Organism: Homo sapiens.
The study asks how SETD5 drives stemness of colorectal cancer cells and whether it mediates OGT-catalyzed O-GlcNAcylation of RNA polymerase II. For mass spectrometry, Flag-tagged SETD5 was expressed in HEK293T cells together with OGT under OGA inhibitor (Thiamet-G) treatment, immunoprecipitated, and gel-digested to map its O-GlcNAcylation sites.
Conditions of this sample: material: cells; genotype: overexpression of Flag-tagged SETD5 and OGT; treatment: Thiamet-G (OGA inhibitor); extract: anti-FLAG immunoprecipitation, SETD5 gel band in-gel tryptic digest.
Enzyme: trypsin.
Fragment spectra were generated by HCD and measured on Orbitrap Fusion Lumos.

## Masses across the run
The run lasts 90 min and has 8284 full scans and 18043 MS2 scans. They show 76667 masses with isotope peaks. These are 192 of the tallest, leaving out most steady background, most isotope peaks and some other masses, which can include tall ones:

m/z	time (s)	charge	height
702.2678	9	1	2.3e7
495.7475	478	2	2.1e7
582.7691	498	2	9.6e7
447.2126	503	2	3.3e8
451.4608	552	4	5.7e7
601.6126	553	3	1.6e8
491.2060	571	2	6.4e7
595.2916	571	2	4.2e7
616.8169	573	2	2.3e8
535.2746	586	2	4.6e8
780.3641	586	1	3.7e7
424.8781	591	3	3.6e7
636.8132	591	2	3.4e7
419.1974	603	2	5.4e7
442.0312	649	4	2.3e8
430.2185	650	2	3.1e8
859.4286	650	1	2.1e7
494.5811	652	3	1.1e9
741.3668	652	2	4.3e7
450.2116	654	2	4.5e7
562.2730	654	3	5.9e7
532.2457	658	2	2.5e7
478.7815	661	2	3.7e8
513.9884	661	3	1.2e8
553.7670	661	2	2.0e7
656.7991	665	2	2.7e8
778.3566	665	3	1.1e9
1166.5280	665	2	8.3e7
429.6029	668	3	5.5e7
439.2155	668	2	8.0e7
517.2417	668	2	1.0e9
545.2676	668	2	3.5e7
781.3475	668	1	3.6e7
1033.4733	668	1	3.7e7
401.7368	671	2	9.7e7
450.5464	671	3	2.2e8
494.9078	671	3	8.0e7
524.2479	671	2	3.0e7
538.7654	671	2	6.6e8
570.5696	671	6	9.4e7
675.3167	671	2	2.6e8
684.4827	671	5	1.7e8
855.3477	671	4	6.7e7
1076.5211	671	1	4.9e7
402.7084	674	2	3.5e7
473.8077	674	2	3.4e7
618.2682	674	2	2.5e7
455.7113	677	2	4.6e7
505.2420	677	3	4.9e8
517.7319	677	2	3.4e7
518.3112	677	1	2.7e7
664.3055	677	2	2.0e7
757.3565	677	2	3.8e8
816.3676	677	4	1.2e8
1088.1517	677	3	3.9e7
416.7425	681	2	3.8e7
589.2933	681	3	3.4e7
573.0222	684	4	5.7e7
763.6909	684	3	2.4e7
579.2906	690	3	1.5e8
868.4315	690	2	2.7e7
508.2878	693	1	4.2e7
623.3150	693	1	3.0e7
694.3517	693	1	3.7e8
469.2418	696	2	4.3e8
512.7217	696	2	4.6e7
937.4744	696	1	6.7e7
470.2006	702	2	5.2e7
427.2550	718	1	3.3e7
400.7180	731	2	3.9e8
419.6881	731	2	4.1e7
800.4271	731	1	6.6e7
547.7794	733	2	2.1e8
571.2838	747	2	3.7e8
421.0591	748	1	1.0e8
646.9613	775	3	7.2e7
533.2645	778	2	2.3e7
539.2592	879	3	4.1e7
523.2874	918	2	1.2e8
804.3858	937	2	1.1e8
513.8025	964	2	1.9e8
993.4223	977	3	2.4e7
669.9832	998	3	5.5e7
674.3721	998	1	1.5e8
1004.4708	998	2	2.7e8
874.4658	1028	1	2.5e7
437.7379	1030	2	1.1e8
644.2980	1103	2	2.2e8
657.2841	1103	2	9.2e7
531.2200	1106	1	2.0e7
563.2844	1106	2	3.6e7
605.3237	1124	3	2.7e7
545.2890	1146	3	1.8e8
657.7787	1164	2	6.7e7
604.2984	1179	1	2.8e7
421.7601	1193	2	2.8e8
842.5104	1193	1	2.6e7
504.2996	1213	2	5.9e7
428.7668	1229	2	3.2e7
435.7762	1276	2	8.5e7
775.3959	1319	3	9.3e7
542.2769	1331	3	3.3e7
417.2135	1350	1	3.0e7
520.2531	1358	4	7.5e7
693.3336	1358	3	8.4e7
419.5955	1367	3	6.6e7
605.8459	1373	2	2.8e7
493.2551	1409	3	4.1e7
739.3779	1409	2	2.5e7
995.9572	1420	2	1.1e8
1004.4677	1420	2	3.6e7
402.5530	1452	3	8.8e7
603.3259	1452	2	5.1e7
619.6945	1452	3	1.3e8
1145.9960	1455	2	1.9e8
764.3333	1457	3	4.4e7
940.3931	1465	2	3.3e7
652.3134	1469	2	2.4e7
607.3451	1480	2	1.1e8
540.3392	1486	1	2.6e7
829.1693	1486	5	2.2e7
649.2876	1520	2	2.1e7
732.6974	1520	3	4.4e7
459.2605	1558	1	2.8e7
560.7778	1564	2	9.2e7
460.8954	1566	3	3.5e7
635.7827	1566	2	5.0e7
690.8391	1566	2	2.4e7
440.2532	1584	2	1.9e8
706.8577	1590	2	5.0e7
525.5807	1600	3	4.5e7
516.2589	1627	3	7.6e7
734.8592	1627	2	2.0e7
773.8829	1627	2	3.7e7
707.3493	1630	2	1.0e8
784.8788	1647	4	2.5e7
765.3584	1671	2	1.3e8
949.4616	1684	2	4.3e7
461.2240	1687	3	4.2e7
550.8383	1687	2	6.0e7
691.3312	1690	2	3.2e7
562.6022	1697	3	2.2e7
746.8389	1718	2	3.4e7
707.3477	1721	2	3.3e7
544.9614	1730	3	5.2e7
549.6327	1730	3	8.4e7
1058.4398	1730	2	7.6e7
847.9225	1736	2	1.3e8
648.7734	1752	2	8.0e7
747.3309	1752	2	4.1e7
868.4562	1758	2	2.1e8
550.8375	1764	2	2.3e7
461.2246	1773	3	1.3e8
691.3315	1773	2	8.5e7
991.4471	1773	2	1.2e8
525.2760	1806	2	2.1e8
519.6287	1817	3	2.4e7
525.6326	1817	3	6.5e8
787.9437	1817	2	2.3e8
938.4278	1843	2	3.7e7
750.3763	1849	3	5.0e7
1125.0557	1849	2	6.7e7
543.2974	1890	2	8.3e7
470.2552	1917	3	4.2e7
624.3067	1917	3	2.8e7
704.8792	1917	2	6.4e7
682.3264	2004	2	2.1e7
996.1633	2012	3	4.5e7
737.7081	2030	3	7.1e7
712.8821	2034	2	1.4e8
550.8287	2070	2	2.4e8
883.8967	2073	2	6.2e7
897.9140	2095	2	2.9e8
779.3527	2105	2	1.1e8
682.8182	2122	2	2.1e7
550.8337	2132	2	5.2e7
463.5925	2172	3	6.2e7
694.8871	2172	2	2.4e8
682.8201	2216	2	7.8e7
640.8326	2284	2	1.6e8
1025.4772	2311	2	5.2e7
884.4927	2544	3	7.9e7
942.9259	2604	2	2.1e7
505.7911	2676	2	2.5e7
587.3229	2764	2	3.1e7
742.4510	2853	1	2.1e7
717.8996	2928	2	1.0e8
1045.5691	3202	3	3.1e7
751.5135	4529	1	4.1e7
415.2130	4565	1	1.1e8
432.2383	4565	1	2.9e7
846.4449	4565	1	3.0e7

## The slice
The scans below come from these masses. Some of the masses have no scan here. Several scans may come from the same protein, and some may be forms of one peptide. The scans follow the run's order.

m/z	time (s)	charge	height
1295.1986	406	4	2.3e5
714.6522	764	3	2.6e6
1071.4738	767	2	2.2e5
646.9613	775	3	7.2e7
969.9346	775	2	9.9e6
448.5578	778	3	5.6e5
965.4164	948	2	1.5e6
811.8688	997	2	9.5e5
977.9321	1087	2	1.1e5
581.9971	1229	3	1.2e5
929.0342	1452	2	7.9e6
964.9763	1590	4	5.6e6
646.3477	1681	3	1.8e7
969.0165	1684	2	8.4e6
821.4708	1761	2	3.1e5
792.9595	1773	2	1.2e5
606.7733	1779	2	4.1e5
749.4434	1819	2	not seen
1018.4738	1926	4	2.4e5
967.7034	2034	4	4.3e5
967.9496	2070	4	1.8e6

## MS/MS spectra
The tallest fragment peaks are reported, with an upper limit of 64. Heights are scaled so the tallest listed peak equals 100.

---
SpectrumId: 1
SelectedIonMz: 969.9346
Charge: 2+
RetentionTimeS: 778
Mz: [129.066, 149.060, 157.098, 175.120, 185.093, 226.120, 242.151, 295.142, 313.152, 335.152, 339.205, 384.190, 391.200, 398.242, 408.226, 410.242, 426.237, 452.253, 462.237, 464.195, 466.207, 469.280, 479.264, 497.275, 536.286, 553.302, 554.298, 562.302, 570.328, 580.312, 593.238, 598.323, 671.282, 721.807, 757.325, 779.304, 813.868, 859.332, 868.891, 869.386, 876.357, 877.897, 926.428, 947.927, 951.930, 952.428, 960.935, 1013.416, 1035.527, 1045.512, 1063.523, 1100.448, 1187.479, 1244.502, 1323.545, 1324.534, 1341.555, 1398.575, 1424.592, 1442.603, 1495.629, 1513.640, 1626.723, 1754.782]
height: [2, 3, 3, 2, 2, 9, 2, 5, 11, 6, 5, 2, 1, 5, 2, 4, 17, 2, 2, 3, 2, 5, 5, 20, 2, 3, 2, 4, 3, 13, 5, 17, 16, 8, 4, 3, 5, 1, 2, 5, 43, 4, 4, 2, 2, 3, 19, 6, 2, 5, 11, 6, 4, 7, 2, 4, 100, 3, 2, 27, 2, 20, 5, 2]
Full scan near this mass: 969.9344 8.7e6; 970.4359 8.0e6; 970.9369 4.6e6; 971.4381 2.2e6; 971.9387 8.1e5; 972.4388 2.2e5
Peptide call: SPQLATPGSSHPGEEEC[Carbamidomethyl]R [0.99]
Fragment assignments: 157.098 = a2; 175.120 = y1; 185.093 = b2; 226.120 = int. PQ; 242.151 = int. QL; 295.142 = b3-H2O; 313.152 = b3; 335.152 = y2; 339.205 = int. PQL; 398.242 = a4; 408.226 = b4-H2O; 410.242 = int. PQLA; 426.237 = b4; 464.195 = y3; 466.207 = int. PGSSH; 469.280 = a5; 479.264 = b5-H2O; 497.275 = b5; 570.328 = a6; 580.312 = b6-H2O; 593.238 = y4; 598.323 = b6; 671.282 = y12^2; 721.807 = y13^2; 757.325 = y14^2; 779.304 = y6; 813.868 = y15^2; 859.332 = y7-NH3; 868.891 = y16-H2O^2; 869.386 = y16-NH3^2; 876.357 = y7; 877.897 = y16^2; 926.428 = y17^2; 960.935 = prec-H2O^2; 1013.416 = y8; 1035.527 = a11; 1045.512 = b11-H2O; 1063.523 = b11; 1100.448 = y9; 1187.479 = y10; 1244.502 = y11; 1323.545 = y12-H2O; 1324.534 = y12-NH3; 1341.555 = y12; 1424.592 = y13-H2O; 1442.603 = y13; 1495.629 = y14-H2O; 1513.640 = y14; 1626.723 = y15; 1754.782 = y16

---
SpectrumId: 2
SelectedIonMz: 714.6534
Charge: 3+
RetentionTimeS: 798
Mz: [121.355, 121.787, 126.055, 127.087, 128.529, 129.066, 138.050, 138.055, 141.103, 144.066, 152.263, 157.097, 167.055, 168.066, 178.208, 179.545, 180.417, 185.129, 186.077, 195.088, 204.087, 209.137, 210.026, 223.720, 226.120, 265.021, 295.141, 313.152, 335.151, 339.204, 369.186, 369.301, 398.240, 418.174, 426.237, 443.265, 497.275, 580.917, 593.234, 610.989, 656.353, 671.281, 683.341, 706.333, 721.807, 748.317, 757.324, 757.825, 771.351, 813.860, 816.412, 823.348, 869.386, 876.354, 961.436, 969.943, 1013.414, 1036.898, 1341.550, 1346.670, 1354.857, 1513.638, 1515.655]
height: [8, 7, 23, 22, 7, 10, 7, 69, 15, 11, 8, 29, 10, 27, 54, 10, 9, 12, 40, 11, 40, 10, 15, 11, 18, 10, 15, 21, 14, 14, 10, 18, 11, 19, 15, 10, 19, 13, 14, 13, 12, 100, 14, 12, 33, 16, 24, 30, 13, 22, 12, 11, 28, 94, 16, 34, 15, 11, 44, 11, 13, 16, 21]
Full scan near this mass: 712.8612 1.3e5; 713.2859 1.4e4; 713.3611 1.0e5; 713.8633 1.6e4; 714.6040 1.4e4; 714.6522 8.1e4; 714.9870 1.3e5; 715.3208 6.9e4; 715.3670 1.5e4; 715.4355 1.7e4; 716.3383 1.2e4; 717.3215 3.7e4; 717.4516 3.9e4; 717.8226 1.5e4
Peptide call: SPQLATPGSSHPGEEEC[Carbamidomethyl]R and O-linked sugar of composition HexNAc1 (+203.079 Da), position not fixed by the fragments [0.90]
Fragment assignments: 138.055 = HexNAc fragment; 144.066 = HexNAc fragment; 157.097 = a2; 168.066 = HexNAc-2H2O; 185.129 = int. LA; 186.077 = HexNAc-H2O; 204.087 = HexNAc; 226.120 = int. PQ; 295.141 = b3-H2O; 313.152 = b3; 335.151 = y2; 339.204 = int. PQL; 398.240 = a4; 426.237 = b4; 497.275 = b5; 593.234 = y4; 671.281 = y12^2; 721.807 = y13^2; 748.317 = y14-H2O^2; 757.324 = y14^2; 757.825 = y14^2 iso1; 813.860 = y15^2; 869.386 = y16-NH3^2; 876.354 = y7; 969.943 = Y0^2; 1013.414 = y8; 1341.550 = y12; 1513.638 = y14

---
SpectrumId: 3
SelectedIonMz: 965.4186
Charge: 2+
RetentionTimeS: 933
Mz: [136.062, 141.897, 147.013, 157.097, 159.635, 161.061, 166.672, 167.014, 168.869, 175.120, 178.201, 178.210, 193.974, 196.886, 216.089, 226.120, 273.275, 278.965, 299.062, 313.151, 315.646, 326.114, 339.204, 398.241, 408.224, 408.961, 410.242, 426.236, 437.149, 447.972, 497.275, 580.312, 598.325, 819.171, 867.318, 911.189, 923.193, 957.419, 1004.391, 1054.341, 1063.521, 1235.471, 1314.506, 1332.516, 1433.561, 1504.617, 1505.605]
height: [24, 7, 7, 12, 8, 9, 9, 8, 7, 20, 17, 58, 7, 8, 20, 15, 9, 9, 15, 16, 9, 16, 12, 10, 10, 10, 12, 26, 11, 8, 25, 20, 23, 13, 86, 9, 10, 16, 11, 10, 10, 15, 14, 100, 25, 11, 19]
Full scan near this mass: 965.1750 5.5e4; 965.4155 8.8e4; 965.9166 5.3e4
Relative to scan 1, the neutral mass is about 9.03 Da lighter. Shared peaks include that scan's b3, b4, b5, b6, b11 and y1. Moved by the same mass: scan 1's y2 to 326.114, y7 to 867.318, y8 to 1004.391, y11 to 1235.471, y12 to 1332.516.
Peptide call: SPQLATPGSSHPGEEEC[Trioxidation]R [0.90]
Fragment assignments: 157.097 = a2; 175.120 = y1; 226.120 = int. PQ; 313.151 = b3; 326.114 = y2; 339.204 = int. PQL; 398.241 = a4; 408.224 = b4-H2O; 410.242 = int. PQLA; 426.236 = b4; 437.149 = y3-H2O; 497.275 = b5; 580.312 = b6-H2O; 598.325 = b6; 867.318 = y7; 1004.391 = y8; 1063.521 = b11; 1235.471 = y11; 1314.506 = y12-H2O; 1332.516 = y12; 1433.561 = y13; 1504.617 = y14

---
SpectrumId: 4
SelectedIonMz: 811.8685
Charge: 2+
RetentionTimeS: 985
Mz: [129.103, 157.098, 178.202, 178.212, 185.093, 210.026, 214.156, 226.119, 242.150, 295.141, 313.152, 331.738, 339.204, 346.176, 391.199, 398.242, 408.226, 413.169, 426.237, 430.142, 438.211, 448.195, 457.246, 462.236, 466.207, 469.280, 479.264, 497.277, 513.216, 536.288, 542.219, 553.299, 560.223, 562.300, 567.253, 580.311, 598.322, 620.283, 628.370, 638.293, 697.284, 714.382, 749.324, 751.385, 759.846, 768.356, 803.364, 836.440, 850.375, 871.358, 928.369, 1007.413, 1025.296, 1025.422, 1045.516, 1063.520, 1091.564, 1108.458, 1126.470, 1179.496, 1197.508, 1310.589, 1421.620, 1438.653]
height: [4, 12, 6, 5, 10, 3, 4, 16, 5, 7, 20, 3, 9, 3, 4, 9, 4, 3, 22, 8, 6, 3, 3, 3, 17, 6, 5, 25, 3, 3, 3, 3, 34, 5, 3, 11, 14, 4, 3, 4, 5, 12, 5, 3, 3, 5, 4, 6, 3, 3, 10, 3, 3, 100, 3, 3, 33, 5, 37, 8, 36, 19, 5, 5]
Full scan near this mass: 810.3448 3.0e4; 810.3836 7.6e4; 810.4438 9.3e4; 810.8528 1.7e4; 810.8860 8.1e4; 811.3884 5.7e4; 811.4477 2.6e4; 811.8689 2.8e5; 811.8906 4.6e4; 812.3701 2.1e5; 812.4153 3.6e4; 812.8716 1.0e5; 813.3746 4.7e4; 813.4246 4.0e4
Compared with scan 1, the neutral mass is about 316.13 Da lighter. Shared peaks include scan 1's b2, b3, b4, b5, b6 and b11. Shifted by that mass, divided by the ion's charge: that scan's y7 to 560.223 (y5 here), y8 to 697.284 (y6 here), y11 to 928.369 (y9 here), y12 to 1025.422 (y10 here), y12^2 to 513.216 (y10^2 here).
Peptide call: SPQLATPGSSHPGEEE [0.99]
Fragment assignments: 157.098 = a2; 185.093 = b2; 214.156 = int. QL-CO; 226.119 = int. PQ; 242.150 = int. QL; 295.141 = b3-H2O; 313.152 = b3; 339.204 = int. PQL; 398.242 = a4; 408.226 = b4-H2O; 413.169 = int. PGEE; 426.237 = b4; 466.207 = int. PGSSH; 469.280 = a5; 479.264 = b5-H2O; 497.277 = b5; 513.216 = y10^2; 560.223 = y5; 580.311 = b6-H2O; 598.322 = b6; 697.284 = y6; 759.846 = y15-NH3^2; 768.356 = y15^2; 803.364 = prec-NH3^2; 928.369 = y9; 1007.413 = y10-H2O; 1025.422 = y10; 1045.516 = b11-H2O; 1063.520 = b11; 1108.458 = y11-H2O; 1126.470 = y11; 1179.496 = y12-H2O; 1197.508 = y12; 1310.589 = y13; 1421.620 = y14-NH3; 1438.653 = y14

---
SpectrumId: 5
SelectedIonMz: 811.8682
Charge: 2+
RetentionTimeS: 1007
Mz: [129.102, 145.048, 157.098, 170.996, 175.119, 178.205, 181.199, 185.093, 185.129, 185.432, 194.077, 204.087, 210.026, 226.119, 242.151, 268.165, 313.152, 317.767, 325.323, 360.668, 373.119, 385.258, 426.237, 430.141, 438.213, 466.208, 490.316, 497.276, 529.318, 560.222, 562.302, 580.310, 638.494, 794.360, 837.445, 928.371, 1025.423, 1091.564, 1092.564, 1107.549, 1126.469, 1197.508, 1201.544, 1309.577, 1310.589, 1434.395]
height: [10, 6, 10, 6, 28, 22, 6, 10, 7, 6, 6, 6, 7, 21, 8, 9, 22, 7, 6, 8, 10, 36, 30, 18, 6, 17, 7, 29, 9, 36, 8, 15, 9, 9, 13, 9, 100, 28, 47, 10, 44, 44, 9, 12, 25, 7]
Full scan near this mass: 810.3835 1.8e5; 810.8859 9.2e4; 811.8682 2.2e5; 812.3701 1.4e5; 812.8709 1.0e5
The same precursor as scan 4 and at about the same time. Recurring here: that scan's b4, b5, y5, y9, y10, y11, y12 and y13.
Peptide call: SPQLATPGSSHPGEEE [0.90]
Fragment assignments: 157.098 = a2; 185.093 = b2; 185.129 = int. LA; 226.119 = int. PQ; 242.151 = int. QL; 313.152 = b3; 426.237 = b4; 466.208 = int. PGSSH; 497.276 = b5; 560.222 = y5; 580.310 = b6-H2O; 928.371 = y9; 1025.423 = y10; 1126.469 = y11; 1197.508 = y12; 1310.589 = y13

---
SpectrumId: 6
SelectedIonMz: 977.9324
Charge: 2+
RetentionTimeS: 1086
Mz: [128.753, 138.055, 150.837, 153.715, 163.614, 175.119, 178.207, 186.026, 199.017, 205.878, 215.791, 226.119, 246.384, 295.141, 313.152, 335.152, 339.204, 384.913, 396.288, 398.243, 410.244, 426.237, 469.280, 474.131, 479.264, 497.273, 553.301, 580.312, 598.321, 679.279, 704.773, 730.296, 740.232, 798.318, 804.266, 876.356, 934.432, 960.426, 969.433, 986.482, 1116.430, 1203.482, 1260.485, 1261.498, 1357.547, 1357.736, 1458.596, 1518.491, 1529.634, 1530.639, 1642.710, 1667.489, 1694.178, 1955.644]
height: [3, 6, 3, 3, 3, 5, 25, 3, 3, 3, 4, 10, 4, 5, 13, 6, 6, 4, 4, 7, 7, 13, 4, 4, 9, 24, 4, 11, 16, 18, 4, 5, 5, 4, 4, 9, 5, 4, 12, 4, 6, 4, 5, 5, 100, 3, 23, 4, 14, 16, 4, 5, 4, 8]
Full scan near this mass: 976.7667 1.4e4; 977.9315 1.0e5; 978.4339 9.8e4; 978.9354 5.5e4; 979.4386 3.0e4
Relative to scan 1, the neutral mass is about 16.00 Da heavier. The peaks in common include that scan's b3, b4, b5, b6, y1, y2 and y7. Shifted by that mass, divided by the ion's charge: that scan's y9 to 1116.430, y10 to 1203.482, y11 to 1260.485, y12 to 1357.547, y12^2 to 679.279.
Peptide call: SPQLATPGSSH[Oxidation]PGEEEC[Carbamidomethyl]R [0.70]; none of these [0.30]
Fragment assignments: 175.119 = y1; 226.119 = int. PQ; 295.141 = b3-H2O; 313.152 = b3; 335.152 = y2; 339.204 = int. PQL; 398.243 = a4; 410.244 = int. PQLA; 426.237 = b4; 469.280 = a5; 479.264 = b5-H2O; 497.273 = b5; 580.312 = b6-H2O; 598.321 = b6; 679.279 = y12^2; 876.356 = y7; 1116.430 = y9; 1203.482 = y10; 1260.485 = y11; 1261.498 = y11 iso1; 1357.547 = y12; 1458.596 = y13; 1529.634 = y14; 1530.639 = y14 iso1; 1642.710 = y15

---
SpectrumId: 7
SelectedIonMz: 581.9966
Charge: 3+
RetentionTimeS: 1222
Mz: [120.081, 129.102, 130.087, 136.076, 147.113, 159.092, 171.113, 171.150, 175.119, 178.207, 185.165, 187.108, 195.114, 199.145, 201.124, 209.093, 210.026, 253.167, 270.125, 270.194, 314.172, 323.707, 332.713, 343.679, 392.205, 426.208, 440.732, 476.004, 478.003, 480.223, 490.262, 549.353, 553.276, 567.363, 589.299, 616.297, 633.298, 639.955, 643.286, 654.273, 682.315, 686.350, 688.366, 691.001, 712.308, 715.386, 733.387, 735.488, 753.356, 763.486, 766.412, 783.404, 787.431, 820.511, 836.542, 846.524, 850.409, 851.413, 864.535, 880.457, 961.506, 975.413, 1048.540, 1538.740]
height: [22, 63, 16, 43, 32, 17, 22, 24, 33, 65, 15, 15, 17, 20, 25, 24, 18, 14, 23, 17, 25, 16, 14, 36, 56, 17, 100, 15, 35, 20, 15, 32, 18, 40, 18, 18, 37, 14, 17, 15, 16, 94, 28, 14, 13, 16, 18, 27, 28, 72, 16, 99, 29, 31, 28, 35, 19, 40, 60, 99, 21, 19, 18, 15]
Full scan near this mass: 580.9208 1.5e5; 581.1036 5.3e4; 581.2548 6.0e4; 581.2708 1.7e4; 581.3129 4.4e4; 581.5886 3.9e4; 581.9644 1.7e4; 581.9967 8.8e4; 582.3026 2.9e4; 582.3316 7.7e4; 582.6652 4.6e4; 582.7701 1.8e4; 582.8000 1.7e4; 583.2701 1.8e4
Peptide call: LRPLSPVTPPPPNSGSK [0.99]
Fragment assignments: 129.102 = y1-H2O; 130.087 = y1-NH3; 147.113 = y1; 175.119 = b3-H2O^2; 195.114 = int. PP; 201.124 = int. LS; 253.167 = b2-NH3; 270.194 = b2; 323.707 = b6-H2O^2; 332.713 = b6^2; 343.679 = y7^2; 392.205 = y8^2; 440.732 = y9^2; 549.353 = b5-H2O; 567.363 = b5; 589.299 = y6; 686.350 = y7; 735.488 = a7; 763.486 = b7; 783.404 = y8; 836.542 = a8; 846.524 = b8-H2O; 864.535 = b8; 880.457 = y9

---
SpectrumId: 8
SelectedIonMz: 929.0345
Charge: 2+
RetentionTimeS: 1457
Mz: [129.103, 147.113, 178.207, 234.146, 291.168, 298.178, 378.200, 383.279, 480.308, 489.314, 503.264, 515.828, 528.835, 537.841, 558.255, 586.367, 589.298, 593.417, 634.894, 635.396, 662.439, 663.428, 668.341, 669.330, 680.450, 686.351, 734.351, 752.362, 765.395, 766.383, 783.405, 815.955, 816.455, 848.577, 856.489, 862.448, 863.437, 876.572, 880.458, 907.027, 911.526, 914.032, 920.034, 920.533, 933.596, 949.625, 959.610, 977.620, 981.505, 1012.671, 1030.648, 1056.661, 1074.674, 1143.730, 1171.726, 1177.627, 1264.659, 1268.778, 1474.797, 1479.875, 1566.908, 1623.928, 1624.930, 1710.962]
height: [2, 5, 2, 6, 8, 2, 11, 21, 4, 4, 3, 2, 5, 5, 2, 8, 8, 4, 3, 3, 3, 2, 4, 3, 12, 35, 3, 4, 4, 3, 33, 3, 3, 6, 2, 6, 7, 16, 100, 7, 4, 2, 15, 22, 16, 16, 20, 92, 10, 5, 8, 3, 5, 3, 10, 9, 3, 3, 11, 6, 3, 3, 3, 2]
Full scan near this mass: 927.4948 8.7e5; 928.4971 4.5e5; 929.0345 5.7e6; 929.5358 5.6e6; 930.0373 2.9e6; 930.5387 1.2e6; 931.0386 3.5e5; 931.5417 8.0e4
Compared with scan 7, this peptide measures about 113.09 Da heavier. Shared peaks include scan 7's y1, y6, y7, y8 and y9. Moved by the same mass: scan 7's b2 to 383.279 (b3 here), b5 to 680.450 (b6 here), b7 to 876.572 (b8 here), b8 to 977.620 (b9 here).
Peptide call: LLRPLSPVTPPPPNSGSK [0.99]
Fragment assignments: 129.103 = y1-H2O; 147.113 = y1; 234.146 = y2; 291.168 = y3; 298.178 = int. PLS; 378.200 = y4; 383.279 = b3; 480.308 = b9-H2O^2; 489.314 = b9^2; 503.264 = int. PPPPN; 528.835 = b10-H2O^2; 537.841 = b10^2; 586.367 = b11^2; 589.298 = y6; 593.417 = b5; 634.894 = b12^2; 635.396 = b12^2 iso1; 662.439 = b6-H2O; 663.428 = b6-NH3; 668.341 = y7-H2O; 669.330 = y7-NH3; 680.450 = b6; 686.351 = y7; 765.395 = y8-H2O; 766.383 = y8-NH3; 783.405 = y8; 815.955 = y16^2; 816.455 = y16^2 iso1; 848.577 = a8; 862.448 = y9-H2O; 863.437 = y9-NH3; 876.572 = b8; 880.458 = y9; 920.034 = prec-H2O^2; 920.533 = prec-NH3^2; 949.625 = a9; 959.610 = b9-H2O; 977.620 = b9; 981.505 = y10; 1056.661 = b10-H2O; 1074.674 = b10; 1143.730 = a11; 1171.726 = b11; 1177.627 = y12; 1264.659 = y13; 1268.778 = b12; 1474.797 = y15; 1479.875 = b14; 1566.908 = b15; 1623.928 = b16; 1624.930 = b16 iso1; 1710.962 = b17

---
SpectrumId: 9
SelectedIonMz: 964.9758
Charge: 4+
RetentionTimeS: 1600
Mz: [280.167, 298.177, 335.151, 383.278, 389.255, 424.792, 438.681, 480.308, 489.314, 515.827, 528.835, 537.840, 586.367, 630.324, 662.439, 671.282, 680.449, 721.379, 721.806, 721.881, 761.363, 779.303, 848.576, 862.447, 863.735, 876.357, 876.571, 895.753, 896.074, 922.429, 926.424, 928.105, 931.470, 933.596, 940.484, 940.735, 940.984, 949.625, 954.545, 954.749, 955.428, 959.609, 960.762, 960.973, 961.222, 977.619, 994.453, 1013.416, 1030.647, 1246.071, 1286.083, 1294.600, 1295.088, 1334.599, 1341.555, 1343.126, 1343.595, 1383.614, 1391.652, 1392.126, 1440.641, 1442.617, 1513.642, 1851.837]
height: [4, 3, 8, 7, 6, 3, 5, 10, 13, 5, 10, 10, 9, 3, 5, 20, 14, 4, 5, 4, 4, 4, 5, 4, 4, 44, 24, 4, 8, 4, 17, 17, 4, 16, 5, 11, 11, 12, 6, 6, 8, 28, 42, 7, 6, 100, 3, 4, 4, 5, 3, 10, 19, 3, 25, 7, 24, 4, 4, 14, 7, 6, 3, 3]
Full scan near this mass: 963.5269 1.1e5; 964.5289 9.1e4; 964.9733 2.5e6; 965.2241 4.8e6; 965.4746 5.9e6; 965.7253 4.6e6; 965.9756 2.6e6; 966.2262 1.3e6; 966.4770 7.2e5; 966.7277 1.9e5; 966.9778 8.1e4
Peptide call: LLRPLSPVTPPPPNSGSKS[Phospho]PQLATPGSSHPGEEEC[Carbamidomethyl]R [0.45]; LLRPLSPVTPPPPNSGS[Phospho]KSPQLATPGSSHPGEEEC[Carbamidomethyl]R [0.20]; LLRPLSPVTPPPPNS[Phospho]GSKSPQLATPGSSHPGEEEC[Carbamidomethyl]R [0.20]; none of these [0.15]
The fragments leave the site open.
Fragment assignments, assuming the first: 280.167 = int. PLS-H2O; 298.177 = int. PLS; 335.151 = y2; 383.278 = b3; 389.255 = b7^2; 438.681 = y7^2; 480.308 = b9-H2O^2; 489.314 = b9^2; 528.835 = b10-H2O^2; 537.840 = b10^2; 586.367 = b11^2; 662.439 = b6-H2O; 671.282 = y12^2; 680.449 = b6; 721.806 = y13^2; 779.303 = y6; 848.576 = a8; 876.357 = y7; 876.571 = b8; 926.424 = y17^2; 940.484 = prec-H3PO4^4; 940.735 = prec-H3PO4^4 iso1; 940.984 = prec-H3PO4^4 iso2; 949.625 = a9; 954.545 = b19-H3PO4^2; 959.609 = b9-H2O; 960.762 = y27^3; 977.619 = b9; 994.453 = y28^3; 1013.416 = y8; 1246.071 = y24-H3PO4^2; 1294.600 = y25-H3PO4^2; 1341.555 = y12; 1343.126 = y26-H3PO4^2; 1343.595 = y25^2; 1383.614 = y26-NH3^2; 1391.652 = y27-H3PO4^2; 1392.126 = y26^2; 1440.641 = y27^2; 1442.617 = y13; 1513.642 = y14; 1851.837 = y17

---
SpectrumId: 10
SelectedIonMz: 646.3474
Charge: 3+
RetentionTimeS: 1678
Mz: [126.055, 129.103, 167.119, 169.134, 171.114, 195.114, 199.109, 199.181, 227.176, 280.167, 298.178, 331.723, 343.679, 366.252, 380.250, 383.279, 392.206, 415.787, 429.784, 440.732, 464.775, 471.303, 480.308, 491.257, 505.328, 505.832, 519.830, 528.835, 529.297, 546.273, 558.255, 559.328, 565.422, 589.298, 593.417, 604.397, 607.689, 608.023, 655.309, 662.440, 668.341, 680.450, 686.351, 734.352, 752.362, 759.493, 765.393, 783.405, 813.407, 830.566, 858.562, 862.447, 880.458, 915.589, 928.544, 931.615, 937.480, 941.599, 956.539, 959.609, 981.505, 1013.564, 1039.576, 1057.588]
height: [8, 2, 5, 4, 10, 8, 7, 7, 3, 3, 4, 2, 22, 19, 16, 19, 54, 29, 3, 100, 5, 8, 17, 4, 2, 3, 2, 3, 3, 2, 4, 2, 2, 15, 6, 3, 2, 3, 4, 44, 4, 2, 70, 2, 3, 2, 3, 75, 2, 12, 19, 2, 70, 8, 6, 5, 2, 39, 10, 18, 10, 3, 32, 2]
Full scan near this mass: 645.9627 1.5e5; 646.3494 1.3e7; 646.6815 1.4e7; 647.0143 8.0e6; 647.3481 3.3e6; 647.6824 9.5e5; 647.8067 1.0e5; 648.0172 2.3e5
Compared with scan 8, the neutral mass is about 79.97 Da heavier. Recurring here: that scan's b3, b5, y6, y7, y8, y9 and y10. Moved by the same mass, divided by the ion's charge: scan 8's b8 to 956.539, b9 to 1057.588, b9^2 to 529.297.
Peptide call: LLRPLS[Phospho]PVTPPPPNSGSK [0.98]
Fragment assignments: 129.103 = y1-H2O; 167.119 = int. PP-CO; 171.114 = int. TP-CO; 195.114 = int. PP; 199.109 = int. TP; 199.181 = a2; 227.176 = b2; 280.167 = int. PVT-H2O; 298.178 = int. PVT; 331.723 = b6-H3PO4^2; 343.679 = y7^2; 366.252 = b3-NH3; 380.250 = b7-H3PO4^2; 383.279 = b3; 392.206 = y8^2; 429.784 = b8-H3PO4^2; 440.732 = y9^2; 480.308 = b9-H3PO4^2; 491.257 = y10^2; 528.835 = b10-H3PO4^2; 529.297 = b9^2; 565.422 = a5; 589.298 = y6; 593.417 = b5; 662.440 = b6-H3PO4; 668.341 = y7-H2O; 686.351 = y7; 759.493 = b7-H3PO4; 765.393 = y8-H2O; 783.405 = y8; 858.562 = b8-H3PO4; 862.447 = y9-H2O; 880.458 = y9; 928.544 = a8; 956.539 = b8; 959.609 = b9-H3PO4; 981.505 = y10; 1039.576 = b9-H2O; 1057.588 = b9

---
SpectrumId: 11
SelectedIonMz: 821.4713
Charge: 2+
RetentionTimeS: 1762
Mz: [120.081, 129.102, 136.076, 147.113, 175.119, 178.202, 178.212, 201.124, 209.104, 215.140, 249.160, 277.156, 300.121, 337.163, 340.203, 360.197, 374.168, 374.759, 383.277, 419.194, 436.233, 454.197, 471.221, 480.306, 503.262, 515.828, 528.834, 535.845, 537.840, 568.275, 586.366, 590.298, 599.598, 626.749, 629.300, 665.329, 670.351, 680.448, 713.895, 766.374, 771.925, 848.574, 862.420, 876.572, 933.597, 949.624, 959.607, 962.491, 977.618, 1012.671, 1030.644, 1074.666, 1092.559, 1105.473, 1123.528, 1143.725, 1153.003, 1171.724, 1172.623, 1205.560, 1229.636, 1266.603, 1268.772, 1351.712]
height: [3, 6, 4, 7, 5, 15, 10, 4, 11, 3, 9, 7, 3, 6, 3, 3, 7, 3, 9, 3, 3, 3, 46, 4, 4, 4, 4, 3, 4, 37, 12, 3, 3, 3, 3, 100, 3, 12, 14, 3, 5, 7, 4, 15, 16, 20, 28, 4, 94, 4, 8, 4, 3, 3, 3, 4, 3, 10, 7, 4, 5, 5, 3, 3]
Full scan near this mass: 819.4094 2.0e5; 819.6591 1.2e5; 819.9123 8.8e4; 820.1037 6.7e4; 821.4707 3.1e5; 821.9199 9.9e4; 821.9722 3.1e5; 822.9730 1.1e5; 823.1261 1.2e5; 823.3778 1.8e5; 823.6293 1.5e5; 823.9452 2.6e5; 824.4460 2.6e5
Compared with scan 8, this peptide measures about 215.13 Da lighter. The peaks in common include that scan's b6, b8, b9, b10, b10^2, b11, b11^2 and b12. Shifted by that mass: that scan's y6 to 374.168 (y4 here), y7 to 471.221 (y5 here), y8 to 568.275 (y6 here), y9 to 665.329 (y7 here), y10 to 766.374 (y8 here).
Peptide call: LLRPLSPVTPPPPNSG [0.90]
Fragment assignments: 201.124 = int. LS; 374.168 = y4; 383.277 = b3; 454.197 = y5-NH3; 471.221 = y5; 480.306 = b9-H2O^2; 503.262 = int. PPPPN; 528.834 = b10-H2O^2; 537.840 = b10^2; 568.275 = y6; 586.366 = b11^2; 590.298 = int. PPPPNS; 665.329 = y7; 680.448 = b6; 766.374 = y8; 848.574 = a8; 876.572 = b8; 949.624 = a9; 959.607 = b9-H2O; 962.491 = y10; 977.618 = b9; 1074.666 = b10; 1143.725 = a11; 1171.724 = b11; 1268.772 = b12

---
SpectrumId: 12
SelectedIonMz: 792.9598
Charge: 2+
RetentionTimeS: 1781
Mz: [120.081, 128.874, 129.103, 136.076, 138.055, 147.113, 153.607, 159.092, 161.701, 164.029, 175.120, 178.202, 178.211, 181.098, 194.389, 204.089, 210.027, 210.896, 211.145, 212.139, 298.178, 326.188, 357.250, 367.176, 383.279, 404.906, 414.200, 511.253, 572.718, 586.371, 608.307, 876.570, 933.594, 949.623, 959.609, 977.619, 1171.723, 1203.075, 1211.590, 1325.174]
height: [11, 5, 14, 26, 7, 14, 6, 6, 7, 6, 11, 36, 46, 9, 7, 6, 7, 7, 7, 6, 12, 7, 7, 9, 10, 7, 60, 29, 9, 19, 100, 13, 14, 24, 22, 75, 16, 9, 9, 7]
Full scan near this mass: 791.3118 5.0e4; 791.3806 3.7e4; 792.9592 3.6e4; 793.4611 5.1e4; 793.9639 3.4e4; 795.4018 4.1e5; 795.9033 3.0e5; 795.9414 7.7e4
Relative to scan 11, this peptide measures about 57.02 Da lighter. Recurring here: scan 11's b3, b8, b9, b11 and b11^2. Moved by the same mass: that scan's y5 to 414.200 (y4 here), y6 to 511.253 (y5 here), y7 to 608.307 (y6 here).
Peptide call: LLRPLSPVTPPPPNS [0.90]
Fragment assignments: 211.145 = int. PL; 298.178 = int. PLS; 383.279 = b3; 414.200 = y4; 511.253 = y5; 586.371 = b11^2; 608.307 = y6; 876.570 = b8; 949.623 = a9; 959.609 = b9-H2O; 977.619 = b9; 1171.723 = b11

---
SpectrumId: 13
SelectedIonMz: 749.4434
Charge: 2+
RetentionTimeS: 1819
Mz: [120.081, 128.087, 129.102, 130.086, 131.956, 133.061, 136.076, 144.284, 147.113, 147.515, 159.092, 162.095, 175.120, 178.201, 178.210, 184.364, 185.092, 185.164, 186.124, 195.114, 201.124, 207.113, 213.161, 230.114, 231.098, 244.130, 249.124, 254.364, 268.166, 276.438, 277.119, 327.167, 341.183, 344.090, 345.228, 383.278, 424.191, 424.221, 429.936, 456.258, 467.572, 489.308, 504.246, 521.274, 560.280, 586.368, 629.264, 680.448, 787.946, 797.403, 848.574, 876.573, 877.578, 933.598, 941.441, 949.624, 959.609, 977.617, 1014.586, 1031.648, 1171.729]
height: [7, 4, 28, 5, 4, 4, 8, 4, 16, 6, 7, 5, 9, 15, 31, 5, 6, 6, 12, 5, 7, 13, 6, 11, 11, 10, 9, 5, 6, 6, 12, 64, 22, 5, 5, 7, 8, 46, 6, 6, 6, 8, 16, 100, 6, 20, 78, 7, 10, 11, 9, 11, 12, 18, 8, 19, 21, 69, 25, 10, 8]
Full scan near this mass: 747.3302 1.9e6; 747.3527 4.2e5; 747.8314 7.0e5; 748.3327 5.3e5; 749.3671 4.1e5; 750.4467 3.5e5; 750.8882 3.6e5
Against scan 12, the neutral mass is about 87.03 Da lighter. Recurring here: scan 12's b3, b8, b9, b11 and b11^2. Shifted by that mass: that scan's y4 to 327.167 (y3 here), y5 to 424.221 (y4 here), y6 to 521.274 (y5 here).
Peptide call: LLRPLSPVTPPPPN [0.99]
Fragment assignments: 133.061 = y1; 185.092 = int. SP; 195.114 = int. PP; 201.124 = int. LS; 230.114 = y2; 327.167 = y3; 383.278 = b3; 424.221 = y4; 489.308 = b9^2; 504.246 = y5-NH3; 521.274 = y5; 586.368 = b11^2; 680.448 = b6; 848.574 = a8; 876.573 = b8; 877.578 = b8 iso1; 949.624 = a9; 959.609 = b9-H2O; 977.617 = b9; 1171.729 = b11

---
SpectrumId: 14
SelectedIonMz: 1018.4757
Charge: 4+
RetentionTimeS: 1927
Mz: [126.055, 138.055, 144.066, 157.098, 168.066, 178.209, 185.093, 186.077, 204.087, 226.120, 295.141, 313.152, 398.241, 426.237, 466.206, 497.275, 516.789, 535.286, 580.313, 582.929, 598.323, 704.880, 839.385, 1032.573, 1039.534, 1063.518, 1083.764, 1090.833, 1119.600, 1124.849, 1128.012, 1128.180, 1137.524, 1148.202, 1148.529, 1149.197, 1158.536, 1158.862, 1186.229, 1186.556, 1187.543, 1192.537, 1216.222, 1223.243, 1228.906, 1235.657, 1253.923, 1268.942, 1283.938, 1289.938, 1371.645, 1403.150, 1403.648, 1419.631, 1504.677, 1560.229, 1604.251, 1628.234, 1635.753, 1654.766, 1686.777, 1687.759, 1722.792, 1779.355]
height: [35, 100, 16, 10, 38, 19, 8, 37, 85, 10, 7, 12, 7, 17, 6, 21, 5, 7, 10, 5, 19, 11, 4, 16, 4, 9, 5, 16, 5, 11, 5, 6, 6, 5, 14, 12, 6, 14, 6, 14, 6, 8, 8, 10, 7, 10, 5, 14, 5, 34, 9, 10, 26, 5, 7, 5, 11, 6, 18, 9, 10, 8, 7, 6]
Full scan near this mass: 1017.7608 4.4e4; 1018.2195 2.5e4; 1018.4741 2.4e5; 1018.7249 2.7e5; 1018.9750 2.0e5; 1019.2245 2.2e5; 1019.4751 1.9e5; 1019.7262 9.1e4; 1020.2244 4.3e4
Peptide call: no peptide assigned

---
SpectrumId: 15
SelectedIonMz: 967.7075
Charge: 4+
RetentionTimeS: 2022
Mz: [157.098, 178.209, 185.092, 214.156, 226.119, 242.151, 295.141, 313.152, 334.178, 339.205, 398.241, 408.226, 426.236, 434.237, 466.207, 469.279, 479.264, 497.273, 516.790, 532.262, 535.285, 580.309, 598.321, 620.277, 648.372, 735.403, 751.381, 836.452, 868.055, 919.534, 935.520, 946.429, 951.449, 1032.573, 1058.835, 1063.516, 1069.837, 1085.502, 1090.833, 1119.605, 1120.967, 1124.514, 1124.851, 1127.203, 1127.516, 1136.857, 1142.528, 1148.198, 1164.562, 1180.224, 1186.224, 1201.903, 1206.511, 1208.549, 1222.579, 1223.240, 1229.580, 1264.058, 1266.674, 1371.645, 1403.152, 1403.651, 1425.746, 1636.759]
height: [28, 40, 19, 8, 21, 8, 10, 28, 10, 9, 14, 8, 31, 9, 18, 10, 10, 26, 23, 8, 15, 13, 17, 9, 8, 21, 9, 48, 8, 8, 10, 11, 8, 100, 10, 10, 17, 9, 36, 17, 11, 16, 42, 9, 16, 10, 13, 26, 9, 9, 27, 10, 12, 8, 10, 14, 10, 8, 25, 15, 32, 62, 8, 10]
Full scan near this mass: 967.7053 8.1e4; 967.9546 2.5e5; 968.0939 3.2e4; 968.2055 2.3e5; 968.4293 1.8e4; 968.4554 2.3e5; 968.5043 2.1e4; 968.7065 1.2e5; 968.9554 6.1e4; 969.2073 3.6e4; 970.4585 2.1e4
Against scan 1, this peptide measures about 1928.95 Da heavier. Shared peaks include that scan's b2, b3, b4, b5, b6 and b11.
Peptide call: SPQLATPGSSHPGEEEC[Carbamidomethyl]RNGYSLM[Oxidation]FSPVTSLTTASR [0.90]
Fragment assignments: 157.098 = a2; 185.092 = b2; 214.156 = int. QL-CO; 226.119 = int. PQ; 242.151 = int. QL; 295.141 = b3-H2O; 313.152 = b3; 339.205 = int. PQL; 398.241 = a4; 408.226 = b4-H2O; 426.236 = b4; 434.237 = y4; 466.207 = int. PGSSH; 469.279 = a5; 479.264 = b5-H2O; 497.273 = b5; 516.790 = y10^2; 532.262 = b11^2; 535.285 = y5; 580.309 = b6-H2O; 598.321 = b6; 648.372 = y6; 735.403 = y7; 836.452 = y8; 868.055 = b24^3; 935.520 = y9; 1032.573 = y10; 1063.516 = b11; 1090.833 = y30^3; 1119.605 = y11; 1124.514 = y31^3; 1124.851 = y31^3 iso1; 1148.198 = y32^3; 1266.674 = y12; 1403.152 = y25^2; 1403.651 = y25^2 iso1

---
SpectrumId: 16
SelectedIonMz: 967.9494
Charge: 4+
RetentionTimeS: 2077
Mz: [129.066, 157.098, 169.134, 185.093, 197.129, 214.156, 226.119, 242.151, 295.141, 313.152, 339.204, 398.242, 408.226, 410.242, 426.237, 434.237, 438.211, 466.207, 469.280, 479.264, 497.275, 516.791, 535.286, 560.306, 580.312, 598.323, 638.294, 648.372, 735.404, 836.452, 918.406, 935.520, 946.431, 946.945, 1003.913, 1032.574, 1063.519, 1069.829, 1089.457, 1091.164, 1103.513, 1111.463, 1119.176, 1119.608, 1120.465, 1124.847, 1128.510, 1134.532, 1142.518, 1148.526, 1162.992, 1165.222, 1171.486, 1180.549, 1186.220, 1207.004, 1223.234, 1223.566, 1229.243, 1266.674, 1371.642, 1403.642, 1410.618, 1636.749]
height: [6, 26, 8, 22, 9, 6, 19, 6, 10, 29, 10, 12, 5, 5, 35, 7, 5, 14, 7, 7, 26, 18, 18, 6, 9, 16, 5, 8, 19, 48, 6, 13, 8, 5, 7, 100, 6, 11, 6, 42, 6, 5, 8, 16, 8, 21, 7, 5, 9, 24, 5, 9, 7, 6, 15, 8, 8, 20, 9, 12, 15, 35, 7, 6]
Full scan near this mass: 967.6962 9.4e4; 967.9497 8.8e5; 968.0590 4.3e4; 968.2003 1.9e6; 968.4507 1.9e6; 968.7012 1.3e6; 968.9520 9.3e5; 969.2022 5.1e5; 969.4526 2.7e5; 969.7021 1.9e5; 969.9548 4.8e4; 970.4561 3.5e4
Against scan 15, this peptide measures about 0.97 Da heavier. Shared peaks include scan 15's y6, y7, y8, y9, y10, y10^2, y11 and y12. Shifted by that mass, divided by the ion's charge: scan 15's y25^2 to 1403.642, y30^3 to 1091.164, y31^3 to 1124.847, y32^3 to 1148.526.
Peptide call: SPQLATPGSSHPGEEEC[Carbamidomethyl]RN[Deamidated]GYSLM[Oxidation]FSPVTSLTTASR [0.50]; SPQLATPGSSHP[Oxidation]GEEEC[Carbamidomethyl]RN[Deamidated]GYSLMFSPVTSLTTASR [0.25]; none of these [0.25]
The fragments leave the site open.
Fragment assignments, assuming the first: 157.098 = a2; 169.134 = int. PV-CO; 185.093 = b2; 197.129 = int. PV; 214.156 = int. QL-CO; 226.119 = int. PQ; 242.151 = int. QL; 295.141 = b3-H2O; 313.152 = b3; 339.204 = int. PQL; 398.242 = a4; 408.226 = b4-H2O; 410.242 = int. PQLA; 426.237 = b4; 434.237 = y4; 466.207 = int. PGSSH; 469.280 = a5; 479.264 = b5-H2O; 497.275 = b5; 516.791 = y10^2; 535.286 = y5; 560.306 = y11^2; 580.312 = b6-H2O; 598.323 = b6; 648.372 = y6; 735.404 = y7; 836.452 = y8; 935.520 = y9; 1032.574 = y10; 1063.519 = b11; 1091.164 = y30^3; 1119.608 = y11; 1124.847 = y31^3; 1148.526 = y32^3; 1162.992 = b22-H2O^2; 1186.220 = y33^3; 1266.674 = y12; 1371.642 = y25-CH4SO^2; 1403.642 = y25^2

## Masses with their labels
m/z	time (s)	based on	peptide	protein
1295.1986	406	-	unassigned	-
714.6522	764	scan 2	SPQLATPGSSHPGEEEC[Carbamidomethyl]R plus O-linked sugar of composition HexNAc1 (+203.079 Da), site not determined	SETD5
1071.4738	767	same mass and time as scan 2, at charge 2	SPQLATPGSSHPGEEEC[Carbamidomethyl]R with O-linked sugar of composition HexNAc1 (+203.079 Da) (unlocalised)	SETD5
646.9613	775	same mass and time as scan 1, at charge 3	SPQLATPGSSHPGEEEC[Carbamidomethyl]R	SETD5
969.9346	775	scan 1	SPQLATPGSSHPGEEEC[Carbamidomethyl]R	SETD5
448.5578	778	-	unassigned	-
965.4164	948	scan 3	SPQLATPGSSHPGEEEC[Trioxidation]R	SETD5
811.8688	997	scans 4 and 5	SPQLATPGSSHPGEEE	SETD5
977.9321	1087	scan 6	SPQLATPGSSH[Oxidation]PGEEEC[Carbamidomethyl]R (uncertain)	SETD5, if the peptide is right
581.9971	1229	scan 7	LRPLSPVTPPPPNSGSK	SETD5
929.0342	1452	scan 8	LLRPLSPVTPPPPNSGSK	SETD5
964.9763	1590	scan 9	LLRPLSPVTPPPPNSGSKS[Phospho]PQLATPGSSHPGEEEC[Carbamidomethyl]R (site uncertain)	SETD5
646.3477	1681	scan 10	LLRPLS[Phospho]PVTPPPPNSGSK	SETD5
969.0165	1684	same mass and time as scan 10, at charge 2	LLRPLS[Phospho]PVTPPPPNSGSK	SETD5
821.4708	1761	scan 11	LLRPLSPVTPPPPNSG	SETD5
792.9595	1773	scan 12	LLRPLSPVTPPPPNS	SETD5
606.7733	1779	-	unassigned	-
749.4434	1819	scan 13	LLRPLSPVTPPPPN	SETD5
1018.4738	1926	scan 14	unassigned	-
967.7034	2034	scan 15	SPQLATPGSSHPGEEEC[Carbamidomethyl]RNGYSLM[Oxidation]FSPVTSLTTASR	SETD5
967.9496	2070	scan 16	SPQLATPGSSHPGEEEC[Carbamidomethyl]RN[Deamidated]GYSLM[Oxidation]FSPVTSLTTASR (uncertain)	SETD5, if the peptide is right

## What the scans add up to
- Scans 1, 2, 3, 4, 5, 7, 8, 9, 10, 11, 12, 13 and 15: 9 peptides of Histone-lysine N-methyltransferase SETD5 (SETD5, Q9C0A6). These scans cover residues 847-900 of its 1442 residues. Scans 6 and 16 may belong here too.